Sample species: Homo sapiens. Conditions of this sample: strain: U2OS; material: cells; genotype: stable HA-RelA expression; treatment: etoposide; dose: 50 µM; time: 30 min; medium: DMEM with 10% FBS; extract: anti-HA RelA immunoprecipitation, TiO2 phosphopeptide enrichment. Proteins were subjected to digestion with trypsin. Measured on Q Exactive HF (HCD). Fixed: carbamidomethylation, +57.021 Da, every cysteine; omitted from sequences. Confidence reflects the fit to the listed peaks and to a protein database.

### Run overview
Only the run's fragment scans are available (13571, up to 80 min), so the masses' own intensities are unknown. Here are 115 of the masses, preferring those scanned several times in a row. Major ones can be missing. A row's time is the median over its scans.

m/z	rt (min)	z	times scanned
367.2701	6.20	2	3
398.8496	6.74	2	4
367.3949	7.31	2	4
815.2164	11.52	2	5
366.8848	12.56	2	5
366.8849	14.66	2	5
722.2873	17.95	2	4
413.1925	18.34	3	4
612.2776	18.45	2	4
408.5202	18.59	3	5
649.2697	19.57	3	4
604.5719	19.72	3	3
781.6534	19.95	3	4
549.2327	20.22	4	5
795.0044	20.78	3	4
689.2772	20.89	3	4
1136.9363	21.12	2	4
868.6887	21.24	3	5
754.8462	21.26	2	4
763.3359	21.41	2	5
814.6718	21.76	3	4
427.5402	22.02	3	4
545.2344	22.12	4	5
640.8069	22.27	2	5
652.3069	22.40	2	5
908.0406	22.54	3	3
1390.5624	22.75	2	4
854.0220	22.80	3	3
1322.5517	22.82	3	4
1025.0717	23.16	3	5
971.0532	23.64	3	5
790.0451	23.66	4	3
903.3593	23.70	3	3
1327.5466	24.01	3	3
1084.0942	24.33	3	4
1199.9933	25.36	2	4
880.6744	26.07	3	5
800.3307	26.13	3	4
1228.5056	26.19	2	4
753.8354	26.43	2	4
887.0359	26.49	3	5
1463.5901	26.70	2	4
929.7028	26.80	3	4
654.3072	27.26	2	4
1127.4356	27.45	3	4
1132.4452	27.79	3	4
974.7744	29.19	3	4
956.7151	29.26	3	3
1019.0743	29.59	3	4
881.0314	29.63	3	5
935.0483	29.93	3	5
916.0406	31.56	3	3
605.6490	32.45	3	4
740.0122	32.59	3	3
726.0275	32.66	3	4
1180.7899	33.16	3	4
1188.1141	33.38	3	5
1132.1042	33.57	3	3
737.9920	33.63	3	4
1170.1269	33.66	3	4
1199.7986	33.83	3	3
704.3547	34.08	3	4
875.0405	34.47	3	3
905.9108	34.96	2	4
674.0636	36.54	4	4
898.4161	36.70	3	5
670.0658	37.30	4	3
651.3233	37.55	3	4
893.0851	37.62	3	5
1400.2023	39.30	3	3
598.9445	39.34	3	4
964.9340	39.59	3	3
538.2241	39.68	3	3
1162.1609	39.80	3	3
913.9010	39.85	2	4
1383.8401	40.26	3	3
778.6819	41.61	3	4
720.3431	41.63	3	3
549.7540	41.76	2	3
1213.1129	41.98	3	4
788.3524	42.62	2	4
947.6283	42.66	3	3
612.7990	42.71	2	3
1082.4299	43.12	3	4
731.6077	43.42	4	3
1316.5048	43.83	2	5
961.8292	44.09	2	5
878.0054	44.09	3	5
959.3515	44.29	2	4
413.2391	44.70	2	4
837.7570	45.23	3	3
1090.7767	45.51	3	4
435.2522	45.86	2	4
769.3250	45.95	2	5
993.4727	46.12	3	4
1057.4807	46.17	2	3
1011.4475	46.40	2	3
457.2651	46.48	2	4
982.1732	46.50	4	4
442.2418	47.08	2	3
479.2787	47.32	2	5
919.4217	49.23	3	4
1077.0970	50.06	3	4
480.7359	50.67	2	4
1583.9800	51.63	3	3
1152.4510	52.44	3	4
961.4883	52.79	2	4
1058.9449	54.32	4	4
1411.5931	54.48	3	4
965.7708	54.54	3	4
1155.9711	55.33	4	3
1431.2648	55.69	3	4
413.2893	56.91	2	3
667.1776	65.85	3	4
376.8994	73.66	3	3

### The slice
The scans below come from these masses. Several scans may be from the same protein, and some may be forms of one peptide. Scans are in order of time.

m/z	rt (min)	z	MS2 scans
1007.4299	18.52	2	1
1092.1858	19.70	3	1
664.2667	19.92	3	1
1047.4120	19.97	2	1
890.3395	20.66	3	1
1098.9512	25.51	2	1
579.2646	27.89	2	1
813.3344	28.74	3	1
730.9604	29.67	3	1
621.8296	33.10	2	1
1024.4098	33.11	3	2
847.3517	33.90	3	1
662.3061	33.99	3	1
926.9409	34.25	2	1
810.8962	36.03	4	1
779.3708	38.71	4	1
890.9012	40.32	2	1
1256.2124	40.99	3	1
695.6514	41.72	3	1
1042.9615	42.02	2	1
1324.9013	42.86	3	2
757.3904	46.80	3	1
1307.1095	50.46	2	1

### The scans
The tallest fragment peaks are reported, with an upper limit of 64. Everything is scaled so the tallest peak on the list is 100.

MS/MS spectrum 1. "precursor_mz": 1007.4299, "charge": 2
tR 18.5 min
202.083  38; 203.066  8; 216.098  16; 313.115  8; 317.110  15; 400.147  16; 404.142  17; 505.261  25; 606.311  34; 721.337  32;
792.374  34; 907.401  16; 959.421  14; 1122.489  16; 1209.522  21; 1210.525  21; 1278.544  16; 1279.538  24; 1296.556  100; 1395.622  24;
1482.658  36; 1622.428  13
Fragment annotation: 505.261 y4, 606.311 y5 +T, 721.337 y6 +D, 792.374 y7 +A, 907.401 y8 +D, 1122.489 y10 +NT, 1209.522 y11 +S, 1296.556 y12 +S, 1395.622 y13 +V, 1482.658 y14 +S, 202.083 b2 +NS, 317.110 b3 +D, 404.142 b4 +S, 1278.544 y12-H2O, 1279.538 y12-NH3, 203.066 internal-SD, 216.098 internal-SQ, 1210.525 y11 isotope
Potential peptides:
  NSDSQSVSSNTDADTTQEK 0.99
Protein: Histone-lysine N-methyltransferase KMT5B (KMT5B, Q4FZB7)

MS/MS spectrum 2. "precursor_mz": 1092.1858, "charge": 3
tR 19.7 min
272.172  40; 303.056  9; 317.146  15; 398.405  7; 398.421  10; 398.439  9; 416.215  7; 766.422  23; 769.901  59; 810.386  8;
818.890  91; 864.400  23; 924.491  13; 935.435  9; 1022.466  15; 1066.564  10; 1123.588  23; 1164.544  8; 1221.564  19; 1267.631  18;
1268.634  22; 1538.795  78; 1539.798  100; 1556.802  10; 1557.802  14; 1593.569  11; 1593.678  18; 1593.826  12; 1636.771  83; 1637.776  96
Fragment annotation: nothing assigned
Potential peptides: no confident match

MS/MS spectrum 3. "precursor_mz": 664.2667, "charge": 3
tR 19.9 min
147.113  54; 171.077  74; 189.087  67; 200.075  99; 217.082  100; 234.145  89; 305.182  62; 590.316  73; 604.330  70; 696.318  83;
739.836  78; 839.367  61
Fragment annotation: 147.113 y1 +K, 234.145 y2 +S, 305.182 y3 +A, 604.330 y6 +EAV, 696.318 y13++, 739.836 y14++ +S, 217.082 b2 +TD, 189.087 a2
Potential peptides:
  TDDT[Phospho]SGEDNDEKEAVASK 0.55
  TDDTS[Phospho]GEDNDEKEAVASK 0.15
  T[Phospho]DDTSGEDNDEKEAVASK 0.15
Protein: Nuclear receptor corepressor 2 (NCOR2, Q9Y618)

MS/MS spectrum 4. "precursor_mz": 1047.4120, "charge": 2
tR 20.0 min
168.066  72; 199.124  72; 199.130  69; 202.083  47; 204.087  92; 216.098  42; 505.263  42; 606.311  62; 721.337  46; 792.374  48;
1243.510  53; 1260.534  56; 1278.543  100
Fragment annotation: 505.263 y4, 606.311 y5 +T, 721.337 y6 +D, 792.374 y7 +A, 202.083 b2 +NS, 1278.543 y12-H3PO4, 216.098 internal-SQ
Potential peptides:
  NSDSQSVSS[Phospho]NTDADTTQEK 0.40
  NSDSQSVS[Phospho]SNTDADTTQEK 0.40
  NSDSQSVSSNT[Phospho]DADTTQEK 0.05
Protein: Histone-lysine N-methyltransferase KMT5B (KMT5B, Q4FZB7)

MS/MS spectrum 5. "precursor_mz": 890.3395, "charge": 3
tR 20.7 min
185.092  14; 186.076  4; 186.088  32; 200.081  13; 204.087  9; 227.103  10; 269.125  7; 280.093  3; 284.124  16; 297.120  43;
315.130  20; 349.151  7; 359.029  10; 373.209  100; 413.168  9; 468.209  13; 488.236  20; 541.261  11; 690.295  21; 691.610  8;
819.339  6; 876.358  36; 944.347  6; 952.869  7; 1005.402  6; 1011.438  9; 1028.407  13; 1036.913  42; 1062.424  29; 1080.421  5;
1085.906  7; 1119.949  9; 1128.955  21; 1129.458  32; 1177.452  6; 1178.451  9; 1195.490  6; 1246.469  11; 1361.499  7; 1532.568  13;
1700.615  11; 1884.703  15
Fragment annotation: 373.209 y3 +PEK, 488.236 y4 +D, 690.295 y6 +SD, 819.339 y7 +E, 876.358 y8 +G, 1005.402 y9 +E, 1062.424 y10 +G, 1177.452 y11 +D, 944.347 y17++, 1085.906 y20++ +PAD, 315.130 b3 +EGQ, 1246.469 y12-H3PO4, 1361.499 y13-H3PO4, 1532.568 y15-H3PO4, 952.869 y18-H3PO4++, 1036.913 y20-H3PO4++, 1080.421 y21-H3PO4++, 1128.955 y22-H3PO4++, 297.120 b3-H2O, 185.092 internal-PS, 186.088 internal-GQ, 227.103 internal-PE, 284.124 internal-PAD, 413.168 internal-PADE, 468.209 internal-PSPAD, 541.261 internal-PADEK, 1129.458 y22-H3PO4++ isotope, 1178.451 y11 isotope
Potential peptides:
  EGQPSPADEKGNDS[Phospho]DGEGESDDPEK 0.99
Protein: Vacuolar protein sorting-associated protein 4B (VPS4B, O75351)

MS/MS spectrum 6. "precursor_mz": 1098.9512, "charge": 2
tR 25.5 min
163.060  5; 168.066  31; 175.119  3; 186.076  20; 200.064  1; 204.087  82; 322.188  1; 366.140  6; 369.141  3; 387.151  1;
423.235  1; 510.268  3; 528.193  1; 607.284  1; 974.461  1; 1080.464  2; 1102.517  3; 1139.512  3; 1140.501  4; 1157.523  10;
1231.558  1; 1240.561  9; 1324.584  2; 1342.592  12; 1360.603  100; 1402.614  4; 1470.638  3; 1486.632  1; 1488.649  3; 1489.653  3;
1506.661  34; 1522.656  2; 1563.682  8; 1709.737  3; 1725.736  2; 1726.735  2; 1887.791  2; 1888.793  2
Fragment annotation: 175.119 y1 +R, 322.188 y2 +F, 423.235 y3 +T, 510.268 y4 +S, 387.151 b3 +EEQ, 607.284 y5-NH3, 369.141 b3-H2O, 168.066 oxonium HexNAc-2H2O, 186.076 oxonium HexNAc-H2O, 204.087 oxonium HexNAc, 366.140 oxonium HexHexNAc, 528.193 oxonium Hex2HexNAc, 1157.523 Y0, 1360.603 Y1, 1506.661 Y1+Fuc, 1563.682 Y2, 1709.737 Y2+Fuc, 1725.736 Y3, 1887.791 Y4, 1726.735 Y3 isotope, 1888.793 Y4 isotope
Potential peptides:
  EEQFN[Glycan:HexNAc2Hex3Fuc1]STFR at M+1 0.90

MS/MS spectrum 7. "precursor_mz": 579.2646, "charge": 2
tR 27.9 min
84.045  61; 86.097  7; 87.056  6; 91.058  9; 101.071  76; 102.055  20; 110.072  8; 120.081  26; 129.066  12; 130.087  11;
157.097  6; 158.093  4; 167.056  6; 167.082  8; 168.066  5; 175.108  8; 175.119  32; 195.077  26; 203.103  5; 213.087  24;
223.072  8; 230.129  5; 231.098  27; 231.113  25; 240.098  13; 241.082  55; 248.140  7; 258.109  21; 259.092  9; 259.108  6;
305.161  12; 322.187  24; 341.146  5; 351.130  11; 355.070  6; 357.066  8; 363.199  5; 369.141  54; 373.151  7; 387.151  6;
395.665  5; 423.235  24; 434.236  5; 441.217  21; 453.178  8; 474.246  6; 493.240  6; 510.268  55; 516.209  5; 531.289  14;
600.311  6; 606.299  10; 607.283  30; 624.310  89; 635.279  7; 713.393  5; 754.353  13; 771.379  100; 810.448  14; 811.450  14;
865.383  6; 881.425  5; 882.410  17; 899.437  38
Fragment annotation: 175.119 y1 +R, 322.187 y2 +F, 423.235 y3 +T, 510.268 y4 +S, 624.310 y5 +N, 771.379 y6 +F, 899.437 y7 +Q, 259.092 b2 +EE, 387.151 b3 +Q, 158.093 y1-NH3, 305.161 y2-NH3, 493.240 y4-NH3, 606.299 y5-H2O, 607.283 y5-NH3, 754.353 y6-NH3, 881.425 y7-H2O, 882.410 y7-NH3, 441.217 y7-H2O++, 241.082 b2-H2O, 369.141 b3-H2O, 516.209 b4-H2O, 102.055 a1, 231.098 a2, 240.098 internal-EQ-H2O, 258.109 internal-EQ, 84.045 immonium E-H2O, 87.056 immonium N, 101.071 immonium Q, 120.081 immonium F
Potential peptides:
  EEQFNSTFR 0.99

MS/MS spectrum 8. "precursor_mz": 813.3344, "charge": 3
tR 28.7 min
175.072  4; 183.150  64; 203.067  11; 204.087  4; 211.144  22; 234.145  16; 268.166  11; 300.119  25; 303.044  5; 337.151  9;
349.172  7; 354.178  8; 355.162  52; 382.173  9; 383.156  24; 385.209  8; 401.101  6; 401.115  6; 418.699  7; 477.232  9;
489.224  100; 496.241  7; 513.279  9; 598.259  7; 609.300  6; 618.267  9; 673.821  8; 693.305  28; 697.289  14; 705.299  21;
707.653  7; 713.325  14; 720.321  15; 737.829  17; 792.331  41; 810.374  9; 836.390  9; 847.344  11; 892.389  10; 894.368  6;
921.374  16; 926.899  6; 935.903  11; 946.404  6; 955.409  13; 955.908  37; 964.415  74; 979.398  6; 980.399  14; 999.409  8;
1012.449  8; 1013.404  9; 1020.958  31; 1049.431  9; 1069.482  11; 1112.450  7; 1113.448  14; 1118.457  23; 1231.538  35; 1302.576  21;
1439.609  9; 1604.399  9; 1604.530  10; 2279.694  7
Fragment annotation: 489.224 y4, 618.267 y5 +E, 705.299 y6 +S, 792.331 y7 +S, 921.374 y8 +E, 1049.431 y9 +Q, 1013.404 y18++, 203.067 b2 +SD, 300.119 b3 +P, 1231.538 y11-H3PO4, 1302.576 y12-H3PO4, 720.321 y13-H3PO4++, 892.389 y16-H3PO4++, 935.903 y17-H3PO4++, 964.415 y18-H3PO4++, 1020.958 y19-H3PO4++, 1069.482 y20-H3PO4++, 175.072 a2, 183.150 internal-PL-CO, 211.144 internal-PL, 268.166 internal-PLG
Potential peptides:
  SDPLGSTQDHALS[Phospho]QESSEPGCR 0.99
Protein: Zinc finger MYM-type protein 4 (ZMYM4, Q5VZL5)

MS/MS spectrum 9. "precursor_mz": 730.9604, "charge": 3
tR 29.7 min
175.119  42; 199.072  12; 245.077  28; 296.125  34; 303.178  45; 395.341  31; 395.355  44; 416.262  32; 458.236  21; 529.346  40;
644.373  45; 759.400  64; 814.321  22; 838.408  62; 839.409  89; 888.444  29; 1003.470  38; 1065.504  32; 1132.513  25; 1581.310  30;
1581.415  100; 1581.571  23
Fragment annotation: 175.119 y1 +R, 303.178 y2 +Q, 416.262 y3 +L, 529.346 y4 +L, 644.373 y5 +D, 759.400 y6 +D, 888.444 y7 +E, 1003.470 y8 +D, 1132.513 y9 +E, 245.077 internal-DE
Potential peptides:
  KTSS[Phospho]DDESEEDEDDLLQR 0.30
  KTSSDDES[Phospho]EEDEDDLLQR 0.25
  KTS[Phospho]SDDESEEDEDDLLQR 0.25
  KT[Phospho]SSDDESEEDEDDLLQR 0.15
Protein: U3 small nucleolar RNA-associated protein 18 homolog (UTP18, Q9Y5J1)

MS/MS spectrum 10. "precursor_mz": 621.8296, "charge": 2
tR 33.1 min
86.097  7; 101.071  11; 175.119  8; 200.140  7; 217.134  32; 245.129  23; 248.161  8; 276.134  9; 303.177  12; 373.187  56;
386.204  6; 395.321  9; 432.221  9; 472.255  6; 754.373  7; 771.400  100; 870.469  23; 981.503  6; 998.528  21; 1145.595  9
Fragment annotation: 175.119 y1 +R, 303.177 y2 +Q, 432.221 y3 +E, 771.400 y6 +PIE, 386.204 y6++, 870.469 y7 +V, 998.528 y8 +Q, 1145.595 y9 +F, 245.129 b2 +PF, 373.187 b3 +Q, 472.255 b4 +V, 754.373 y6-NH3, 981.503 y8-NH3, 217.134 a2, 276.134 internal-FQ, 86.097 immonium L/I, 101.071 immonium Q
Potential peptides:
  PFQVPIEEQR 0.99
Protein: Transcription factor p65 (RELA, Q04206)

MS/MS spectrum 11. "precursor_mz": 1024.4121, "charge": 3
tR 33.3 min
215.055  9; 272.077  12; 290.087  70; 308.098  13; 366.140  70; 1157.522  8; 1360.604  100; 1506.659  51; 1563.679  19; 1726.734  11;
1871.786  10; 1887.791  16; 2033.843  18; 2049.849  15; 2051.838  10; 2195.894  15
Fragment annotation: nothing assigned
Potential peptides: not identified

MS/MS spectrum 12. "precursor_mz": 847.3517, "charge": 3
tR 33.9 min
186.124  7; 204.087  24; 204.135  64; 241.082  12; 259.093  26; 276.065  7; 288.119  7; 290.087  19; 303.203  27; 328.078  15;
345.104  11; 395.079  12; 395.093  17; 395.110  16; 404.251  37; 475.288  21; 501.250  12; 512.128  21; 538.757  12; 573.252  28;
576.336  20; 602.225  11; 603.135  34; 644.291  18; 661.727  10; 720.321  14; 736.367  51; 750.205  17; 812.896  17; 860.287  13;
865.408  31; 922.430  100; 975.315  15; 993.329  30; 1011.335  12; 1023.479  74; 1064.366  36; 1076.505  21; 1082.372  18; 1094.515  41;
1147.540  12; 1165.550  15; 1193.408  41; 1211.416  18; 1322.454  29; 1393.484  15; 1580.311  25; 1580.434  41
Fragment annotation: nothing assigned
Potential peptides: no reliable match

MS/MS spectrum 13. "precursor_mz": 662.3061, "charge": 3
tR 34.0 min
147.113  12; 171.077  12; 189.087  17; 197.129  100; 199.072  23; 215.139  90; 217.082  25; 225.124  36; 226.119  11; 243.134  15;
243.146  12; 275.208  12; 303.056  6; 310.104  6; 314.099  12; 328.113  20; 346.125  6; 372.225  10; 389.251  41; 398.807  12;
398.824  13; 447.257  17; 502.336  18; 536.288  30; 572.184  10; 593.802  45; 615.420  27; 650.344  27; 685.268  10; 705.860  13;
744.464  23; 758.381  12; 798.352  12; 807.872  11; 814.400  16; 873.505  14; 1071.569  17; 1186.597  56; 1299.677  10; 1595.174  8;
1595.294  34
Fragment annotation: 147.113 y1 +K, 275.208 y2 +K, 389.251 y3 +N, 502.336 y4 +I, 615.420 y5 +L, 744.464 y6 +E, 873.505 y7 +E, 243.134 b2 +EI, 372.225 y3-NH3, 1071.569 y9-H3PO4, 536.288 y9-H3PO4++, 1186.597 y10-H3PO4, 593.802 y10-H3PO4++, 1299.677 y11-H3PO4, 650.344 y11-H3PO4++, 758.381 y13-H3PO4++, 225.124 b2-H2O, 798.352 b7-H2O, 215.139 a2, 189.087 internal-ES-CO, 199.072 internal-ES-H2O, 217.082 internal-ES, 243.146 internal-NK, 328.113 internal-ESE-H2O, 346.125 internal-ESE
Potential peptides:
  EIESEIDS[Phospho]EEELINKK 0.99
Protein: DNA replication licensing factor MCM6 (MCM6, Q14566)

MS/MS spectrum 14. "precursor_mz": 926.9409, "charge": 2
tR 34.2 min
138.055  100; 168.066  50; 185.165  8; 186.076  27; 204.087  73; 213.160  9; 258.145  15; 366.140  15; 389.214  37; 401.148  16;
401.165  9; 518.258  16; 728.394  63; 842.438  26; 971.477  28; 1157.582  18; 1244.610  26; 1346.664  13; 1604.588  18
Fragment annotation: 389.214 y3 +NQK, 518.258 y4 +E, 728.394 y6 +PL, 842.438 y7 +N, 971.477 y8 +E, 1157.582 y10 +SV, 1244.610 y11 +S, 213.160 b2 +IV, 258.145 y2-NH3, 185.165 a2
Potential peptides:
  IVS[Phospho]QTSSVENPLENQK 0.85
  IVSQT[Phospho]SSVENPLENQK 0.10
Protein: Isoform 3 of E3 SUMO-protein ligase ZNF451 (ZNF451, Q9Y4E5-4)

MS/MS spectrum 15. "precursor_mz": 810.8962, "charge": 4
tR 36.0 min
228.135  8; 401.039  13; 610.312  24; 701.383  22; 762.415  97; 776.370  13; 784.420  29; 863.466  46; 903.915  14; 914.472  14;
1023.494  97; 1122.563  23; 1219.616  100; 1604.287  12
Fragment annotation: 762.415 y6, 863.466 y7 +T, 1023.494 y8 +C, 1122.563 y9 +V, 1219.616 y10 +P, 610.312 y10++, 701.383 b7, 776.370 b14++, 228.135 b5-H2O++, 784.420 b8-H3PO4, 903.915 b17-NH3++
Potential peptides:
  KVSGTLDT[Phospho]PEKTVDSQGPTPVCTPTFLER 0.75
  KVSGTLDTPEKT[Phospho]VDSQGPTPVCTPTFLER 0.05
Protein: MKI67 FHA domain-interacting nucleolar phosphoprotein (NIFK, Q9BYG3), if the peptide is right

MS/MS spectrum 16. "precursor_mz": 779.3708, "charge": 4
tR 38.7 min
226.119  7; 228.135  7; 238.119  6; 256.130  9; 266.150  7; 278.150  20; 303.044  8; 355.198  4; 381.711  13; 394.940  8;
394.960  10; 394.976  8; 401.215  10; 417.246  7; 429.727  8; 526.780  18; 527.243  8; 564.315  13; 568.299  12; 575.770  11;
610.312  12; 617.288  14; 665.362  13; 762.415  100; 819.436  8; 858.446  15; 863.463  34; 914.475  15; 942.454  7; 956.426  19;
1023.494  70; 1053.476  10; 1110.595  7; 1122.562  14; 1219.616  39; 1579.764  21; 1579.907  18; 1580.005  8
Fragment annotation: 417.246 y3 +LER, 564.315 y4 +F, 665.362 y5 +T, 762.415 y6 +P, 381.711 y6++, 863.463 y7 +T, 1023.494 y8 +C, 1122.562 y9 +V, 1219.616 y10 +P, 610.312 y10++, 226.119 b3-H2O, 238.119 internal-GPT-H2O, 256.130 internal-GPT, 355.198 internal-PEK
Potential peptides:
  VSGTLDT[Phospho]PEKTVDSQGPTPVCTPTFLER at M+2 0.30
  VS[Phospho]GTLDTPEKTVDSQGPTPVCTPTFLER at M+2 0.20
  VSGTLDTPEKTVDS[Phospho]QGPTPVCTPTFLER at M+2 0.10
  VSGT[Phospho]LDTPEKTVDSQGPTPVCTPTFLER at M+2 0.10
Protein: MKI67 FHA domain-interacting nucleolar phosphoprotein (NIFK, Q9BYG3), if the peptide is right

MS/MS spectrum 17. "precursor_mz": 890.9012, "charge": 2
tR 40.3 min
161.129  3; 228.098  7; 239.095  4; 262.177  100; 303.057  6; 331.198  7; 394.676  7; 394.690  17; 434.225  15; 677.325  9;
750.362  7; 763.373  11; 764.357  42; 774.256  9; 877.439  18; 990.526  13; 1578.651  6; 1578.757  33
Fragment annotation: nothing assigned
Potential peptides: none found

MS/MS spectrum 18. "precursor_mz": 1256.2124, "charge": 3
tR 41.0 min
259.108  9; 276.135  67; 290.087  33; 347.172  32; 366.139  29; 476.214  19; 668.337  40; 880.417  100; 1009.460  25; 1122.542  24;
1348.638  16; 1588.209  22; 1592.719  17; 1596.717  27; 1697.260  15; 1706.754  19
Fragment annotation: 668.337 y6, 880.417 y8 +PD, 1009.460 y9 +E, 1122.542 y10 +L, 1348.638 y12 +PE, 1706.754 y16, 276.135 b2 +FQ, 347.172 b3 +A, 476.214 b4 +E, 1596.717 y30-H3PO4++, 259.108 b2-NH3
Potential peptides:
  FQAEPYGLEDDTRS[Phospho]LAADDEGGPELEPDYGTATR at M+1 0.60
  FQAEPYGLEDDT[Phospho]RSLAADDEGGPELEPDYGTATR at M+1 0.30
Protein: Splicing regulator ARVCF (ARVCF, O00192)

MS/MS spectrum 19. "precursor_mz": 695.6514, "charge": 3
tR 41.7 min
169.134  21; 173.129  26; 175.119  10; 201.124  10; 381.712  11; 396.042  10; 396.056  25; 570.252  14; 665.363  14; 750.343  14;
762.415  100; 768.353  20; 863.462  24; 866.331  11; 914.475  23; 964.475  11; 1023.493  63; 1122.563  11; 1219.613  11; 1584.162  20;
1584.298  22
Fragment annotation: 175.119 y1 +R, 665.363 y5, 762.415 y6 +P, 381.712 y6++, 863.462 y7 +T, 1023.493 y8 +C, 1122.563 y9 +V, 1219.613 y10 +P, 201.124 b2 +TV, 866.331 b8, 570.252 b6-H3PO4, 768.353 b8-H3PO4, 964.475 b10-H3PO4, 173.129 a2
Potential peptides:
  TVDS[Phospho]QGPTPVCTPTFLER 0.90
  TVDSQGPT[Phospho]PVCTPTFLER 0.05
Protein: MKI67 FHA domain-interacting nucleolar phosphoprotein (NIFK, Q9BYG3)

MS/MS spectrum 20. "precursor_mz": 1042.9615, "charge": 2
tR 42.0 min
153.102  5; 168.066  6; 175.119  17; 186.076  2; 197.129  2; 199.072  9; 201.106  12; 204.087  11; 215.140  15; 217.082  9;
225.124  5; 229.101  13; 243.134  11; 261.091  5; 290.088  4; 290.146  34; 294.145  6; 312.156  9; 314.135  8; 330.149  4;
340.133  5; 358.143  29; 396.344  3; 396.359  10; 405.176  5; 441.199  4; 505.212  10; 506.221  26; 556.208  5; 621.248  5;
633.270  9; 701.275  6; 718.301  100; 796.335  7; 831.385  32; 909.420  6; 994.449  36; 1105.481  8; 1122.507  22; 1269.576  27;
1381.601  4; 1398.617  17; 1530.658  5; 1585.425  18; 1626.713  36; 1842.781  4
Fragment annotation: 175.119 y1 +R, 290.146 y2 +D, 405.176 y3 +D, 506.221 y4 +T, 621.248 y5 +D, 718.301 y6 +P, 831.385 y7 +L, 994.449 y8 +Y, 1122.507 y9 +Q, 1269.576 y10 +F, 1398.617 y11 +E, 1626.713 y13 +PM, 1842.781 y15 +SE, 243.134 b2 +EL, 701.275 y6-NH3, 1105.481 y9-NH3, 1381.601 y11-NH3, 225.124 b2-H2O, 312.156 b3-H2O, 441.199 b4-H2O, 215.140 a2, 199.072 internal-SE-H2O, 201.106 internal-PM-CO, 217.082 internal-SE, 229.101 internal-PM, 261.091 internal-ME, 314.135 internal-SEP, 340.133 internal-EPM-H2O, 358.143 internal-EPM, 505.212 internal-PMEF, 633.270 internal-PMEFQ, 796.335 internal-PMEFQY
Potential peptides:
  ELSEPMEFQYLPDTDDR 0.99
Protein: Transcription factor p65 (RELA, Q04206)

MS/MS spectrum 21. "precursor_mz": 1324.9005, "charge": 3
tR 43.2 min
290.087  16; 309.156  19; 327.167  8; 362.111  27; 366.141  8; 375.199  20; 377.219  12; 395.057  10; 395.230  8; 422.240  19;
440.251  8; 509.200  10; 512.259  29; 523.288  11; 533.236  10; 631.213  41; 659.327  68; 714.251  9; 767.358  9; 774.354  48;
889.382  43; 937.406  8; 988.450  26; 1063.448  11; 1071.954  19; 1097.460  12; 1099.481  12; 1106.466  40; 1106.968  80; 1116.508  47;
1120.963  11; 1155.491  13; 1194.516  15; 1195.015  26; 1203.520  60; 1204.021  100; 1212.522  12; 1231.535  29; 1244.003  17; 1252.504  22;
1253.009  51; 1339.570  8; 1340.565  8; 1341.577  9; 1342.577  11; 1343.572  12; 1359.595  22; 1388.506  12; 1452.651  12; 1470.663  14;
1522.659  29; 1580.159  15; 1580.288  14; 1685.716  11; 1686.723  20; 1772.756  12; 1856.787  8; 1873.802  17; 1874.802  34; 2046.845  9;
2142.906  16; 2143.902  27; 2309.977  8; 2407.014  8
Fragment annotation: 375.199 y3 +EAR, 512.259 y4 +H, 659.327 y5 +F, 774.354 y6 +D, 889.382 y7 +D, 988.450 y8 +V, 1116.508 y9 +Q, 1231.535 y10 +D, 1359.595 y11 +Q, 1522.659 y12 +Y, 1685.716 y13 +Y, 1772.756 y14 +S, 1873.802 y15 +T, 937.406 y15++, 2142.906 y18 +PGD, 1071.954 y18++, 1252.504 y21++ +PPS[Phospho], 327.167 b4, 440.251 b5 +L, 1099.481 y9-NH3, 1341.577 y11-H2O, 1342.577 y11-NH3, 1856.787 y15-NH3, 1063.448 y18-NH3++, 1106.466 y19-H3PO4++, 1203.520 y21-H3PO4++, 1244.003 y21-NH3++, 309.156 b4-H2O, 422.240 b5-H2O, 523.288 b6-H2O, 767.358 b8-H2O, 1339.570 b14-NH3, 1452.651 b15-NH3, 362.111 internal-PPS[Phospho], 631.213 internal-PPS[Phospho]PGD, 1106.968 y19-H3PO4++ isotope, 1204.021 y21-H3PO4++ isotope, 1253.009 y21++ isotope, 1340.565 b14-NH3 isotope, 1343.572 y11-NH3 isotope, 1686.723 y13 isotope, 1874.802 y15 isotope, 2143.902 y18 isotope
Potential peptides:
  AGPTLTDENGDDLGLPPS[Phospho]PGDTSYYQDQVDDFHEAR 0.99
Protein: Something about silencing protein 10 (UTP3, Q9NQZ2)

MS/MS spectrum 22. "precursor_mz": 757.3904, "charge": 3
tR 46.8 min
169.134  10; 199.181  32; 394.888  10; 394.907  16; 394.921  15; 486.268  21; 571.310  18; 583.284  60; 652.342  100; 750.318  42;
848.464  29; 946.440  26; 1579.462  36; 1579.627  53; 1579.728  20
Fragment annotation: 486.268 y4, 750.318 y6 +PS[Phospho], 946.440 y8 +PV, 571.310 b6, 652.342 y6-H3PO4, 848.464 y8-H3PO4, 199.181 a2
Potential peptides:
  LLGESALEGINLNPVPS[Phospho]PNQK 0.60
Protein: DNA cross-link repair 1A protein (DCLRE1A, Q6PJP8), if the peptide is right

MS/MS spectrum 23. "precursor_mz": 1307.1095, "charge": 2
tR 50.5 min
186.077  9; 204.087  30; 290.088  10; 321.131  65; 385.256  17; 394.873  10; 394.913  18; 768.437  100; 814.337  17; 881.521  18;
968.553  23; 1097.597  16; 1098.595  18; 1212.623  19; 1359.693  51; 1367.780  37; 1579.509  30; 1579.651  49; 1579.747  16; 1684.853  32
Fragment annotation: 385.256 y3 +PLR, 768.437 y7, 881.521 y8 +L, 968.553 y9 +S, 1097.597 y10 +E, 1212.623 y11 +D, 1359.693 y12 +F, 1684.853 y15 +PEV, 1098.595 y10 isotope
Potential peptides:
  VTFGEDLS[Phospho]PEVFDESLPANTPLR 0.80
  VT[Phospho]FGEDLSPEVFDESLPANTPLR 0.10
Protein: Cell division cycle-associated protein 2 (CDCA2, Q69YH5)

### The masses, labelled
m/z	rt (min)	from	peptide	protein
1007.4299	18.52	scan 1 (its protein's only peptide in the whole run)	NSDSQSVSSNTDADTTQEK	KMT5B (rests on one peptide)
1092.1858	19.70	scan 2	unknown	-
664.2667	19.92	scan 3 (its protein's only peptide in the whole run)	TDDT[Phospho]SGEDNDEKEAVASK (site uncertain)	NCOR2 (rests on one peptide)
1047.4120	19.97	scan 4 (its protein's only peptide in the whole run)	NSDSQSVSS[Phospho]NTDADTTQEK (site uncertain)	KMT5B (rests on one peptide)
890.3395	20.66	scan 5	EGQPSPADEKGNDS[Phospho]DGEGESDDPEK	VPS4B
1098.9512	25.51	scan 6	EEQFN[Glycan:HexNAc2Hex3Fuc1]STFR at M+1	-
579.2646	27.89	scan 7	EEQFNSTFR	-
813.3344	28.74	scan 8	SDPLGSTQDHALS[Phospho]QESSEPGCR	ZMYM4
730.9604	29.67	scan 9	KTSS[Phospho]DDESEEDEDDLLQR (site uncertain)	UTP18
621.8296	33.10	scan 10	PFQVPIEEQR	RELA
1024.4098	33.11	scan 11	unknown	-
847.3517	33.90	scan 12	unknown	-
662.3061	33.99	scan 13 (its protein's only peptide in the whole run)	EIESEIDS[Phospho]EEELINKK	MCM6 (rests on one peptide)
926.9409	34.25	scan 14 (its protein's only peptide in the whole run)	IVS[Phospho]QTSSVENPLENQK (site uncertain)	ZNF451 (rests on one peptide)
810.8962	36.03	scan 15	KVSGTLDT[Phospho]PEKTVDSQGPTPVCTPTFLER (uncertain)	NIFK, if the peptide is right
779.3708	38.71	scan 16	VSGTLDT[Phospho]PEKTVDSQGPTPVCTPTFLER at M+2 (only a guess)	NIFK, if the peptide is right
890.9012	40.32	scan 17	unknown	-
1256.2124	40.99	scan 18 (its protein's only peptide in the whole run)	FQAEPYGLEDDTRS[Phospho]LAADDEGGPELEPDYGTATR at M+1 (site uncertain)	ARVCF (rests on one peptide)
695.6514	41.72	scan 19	TVDS[Phospho]QGPTPVCTPTFLER (site uncertain)	NIFK
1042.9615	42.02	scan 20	ELSEPMEFQYLPDTDDR	RELA
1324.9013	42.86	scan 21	AGPTLTDENGDDLGLPPS[Phospho]PGDTSYYQDQVDDFHEAR	UTP3
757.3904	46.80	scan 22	LLGESALEGINLNPVPS[Phospho]PNQK (uncertain)	DCLRE1A, if the peptide is right
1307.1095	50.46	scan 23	VTFGEDLS[Phospho]PEVFDESLPANTPLR (site uncertain)	CDCA2

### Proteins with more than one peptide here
- Scans 10 and 20: 2 peptides of Transcription factor p65 (RELA, Q04206). These scans cover residues 140-149 and 279-295 of its 551 residues.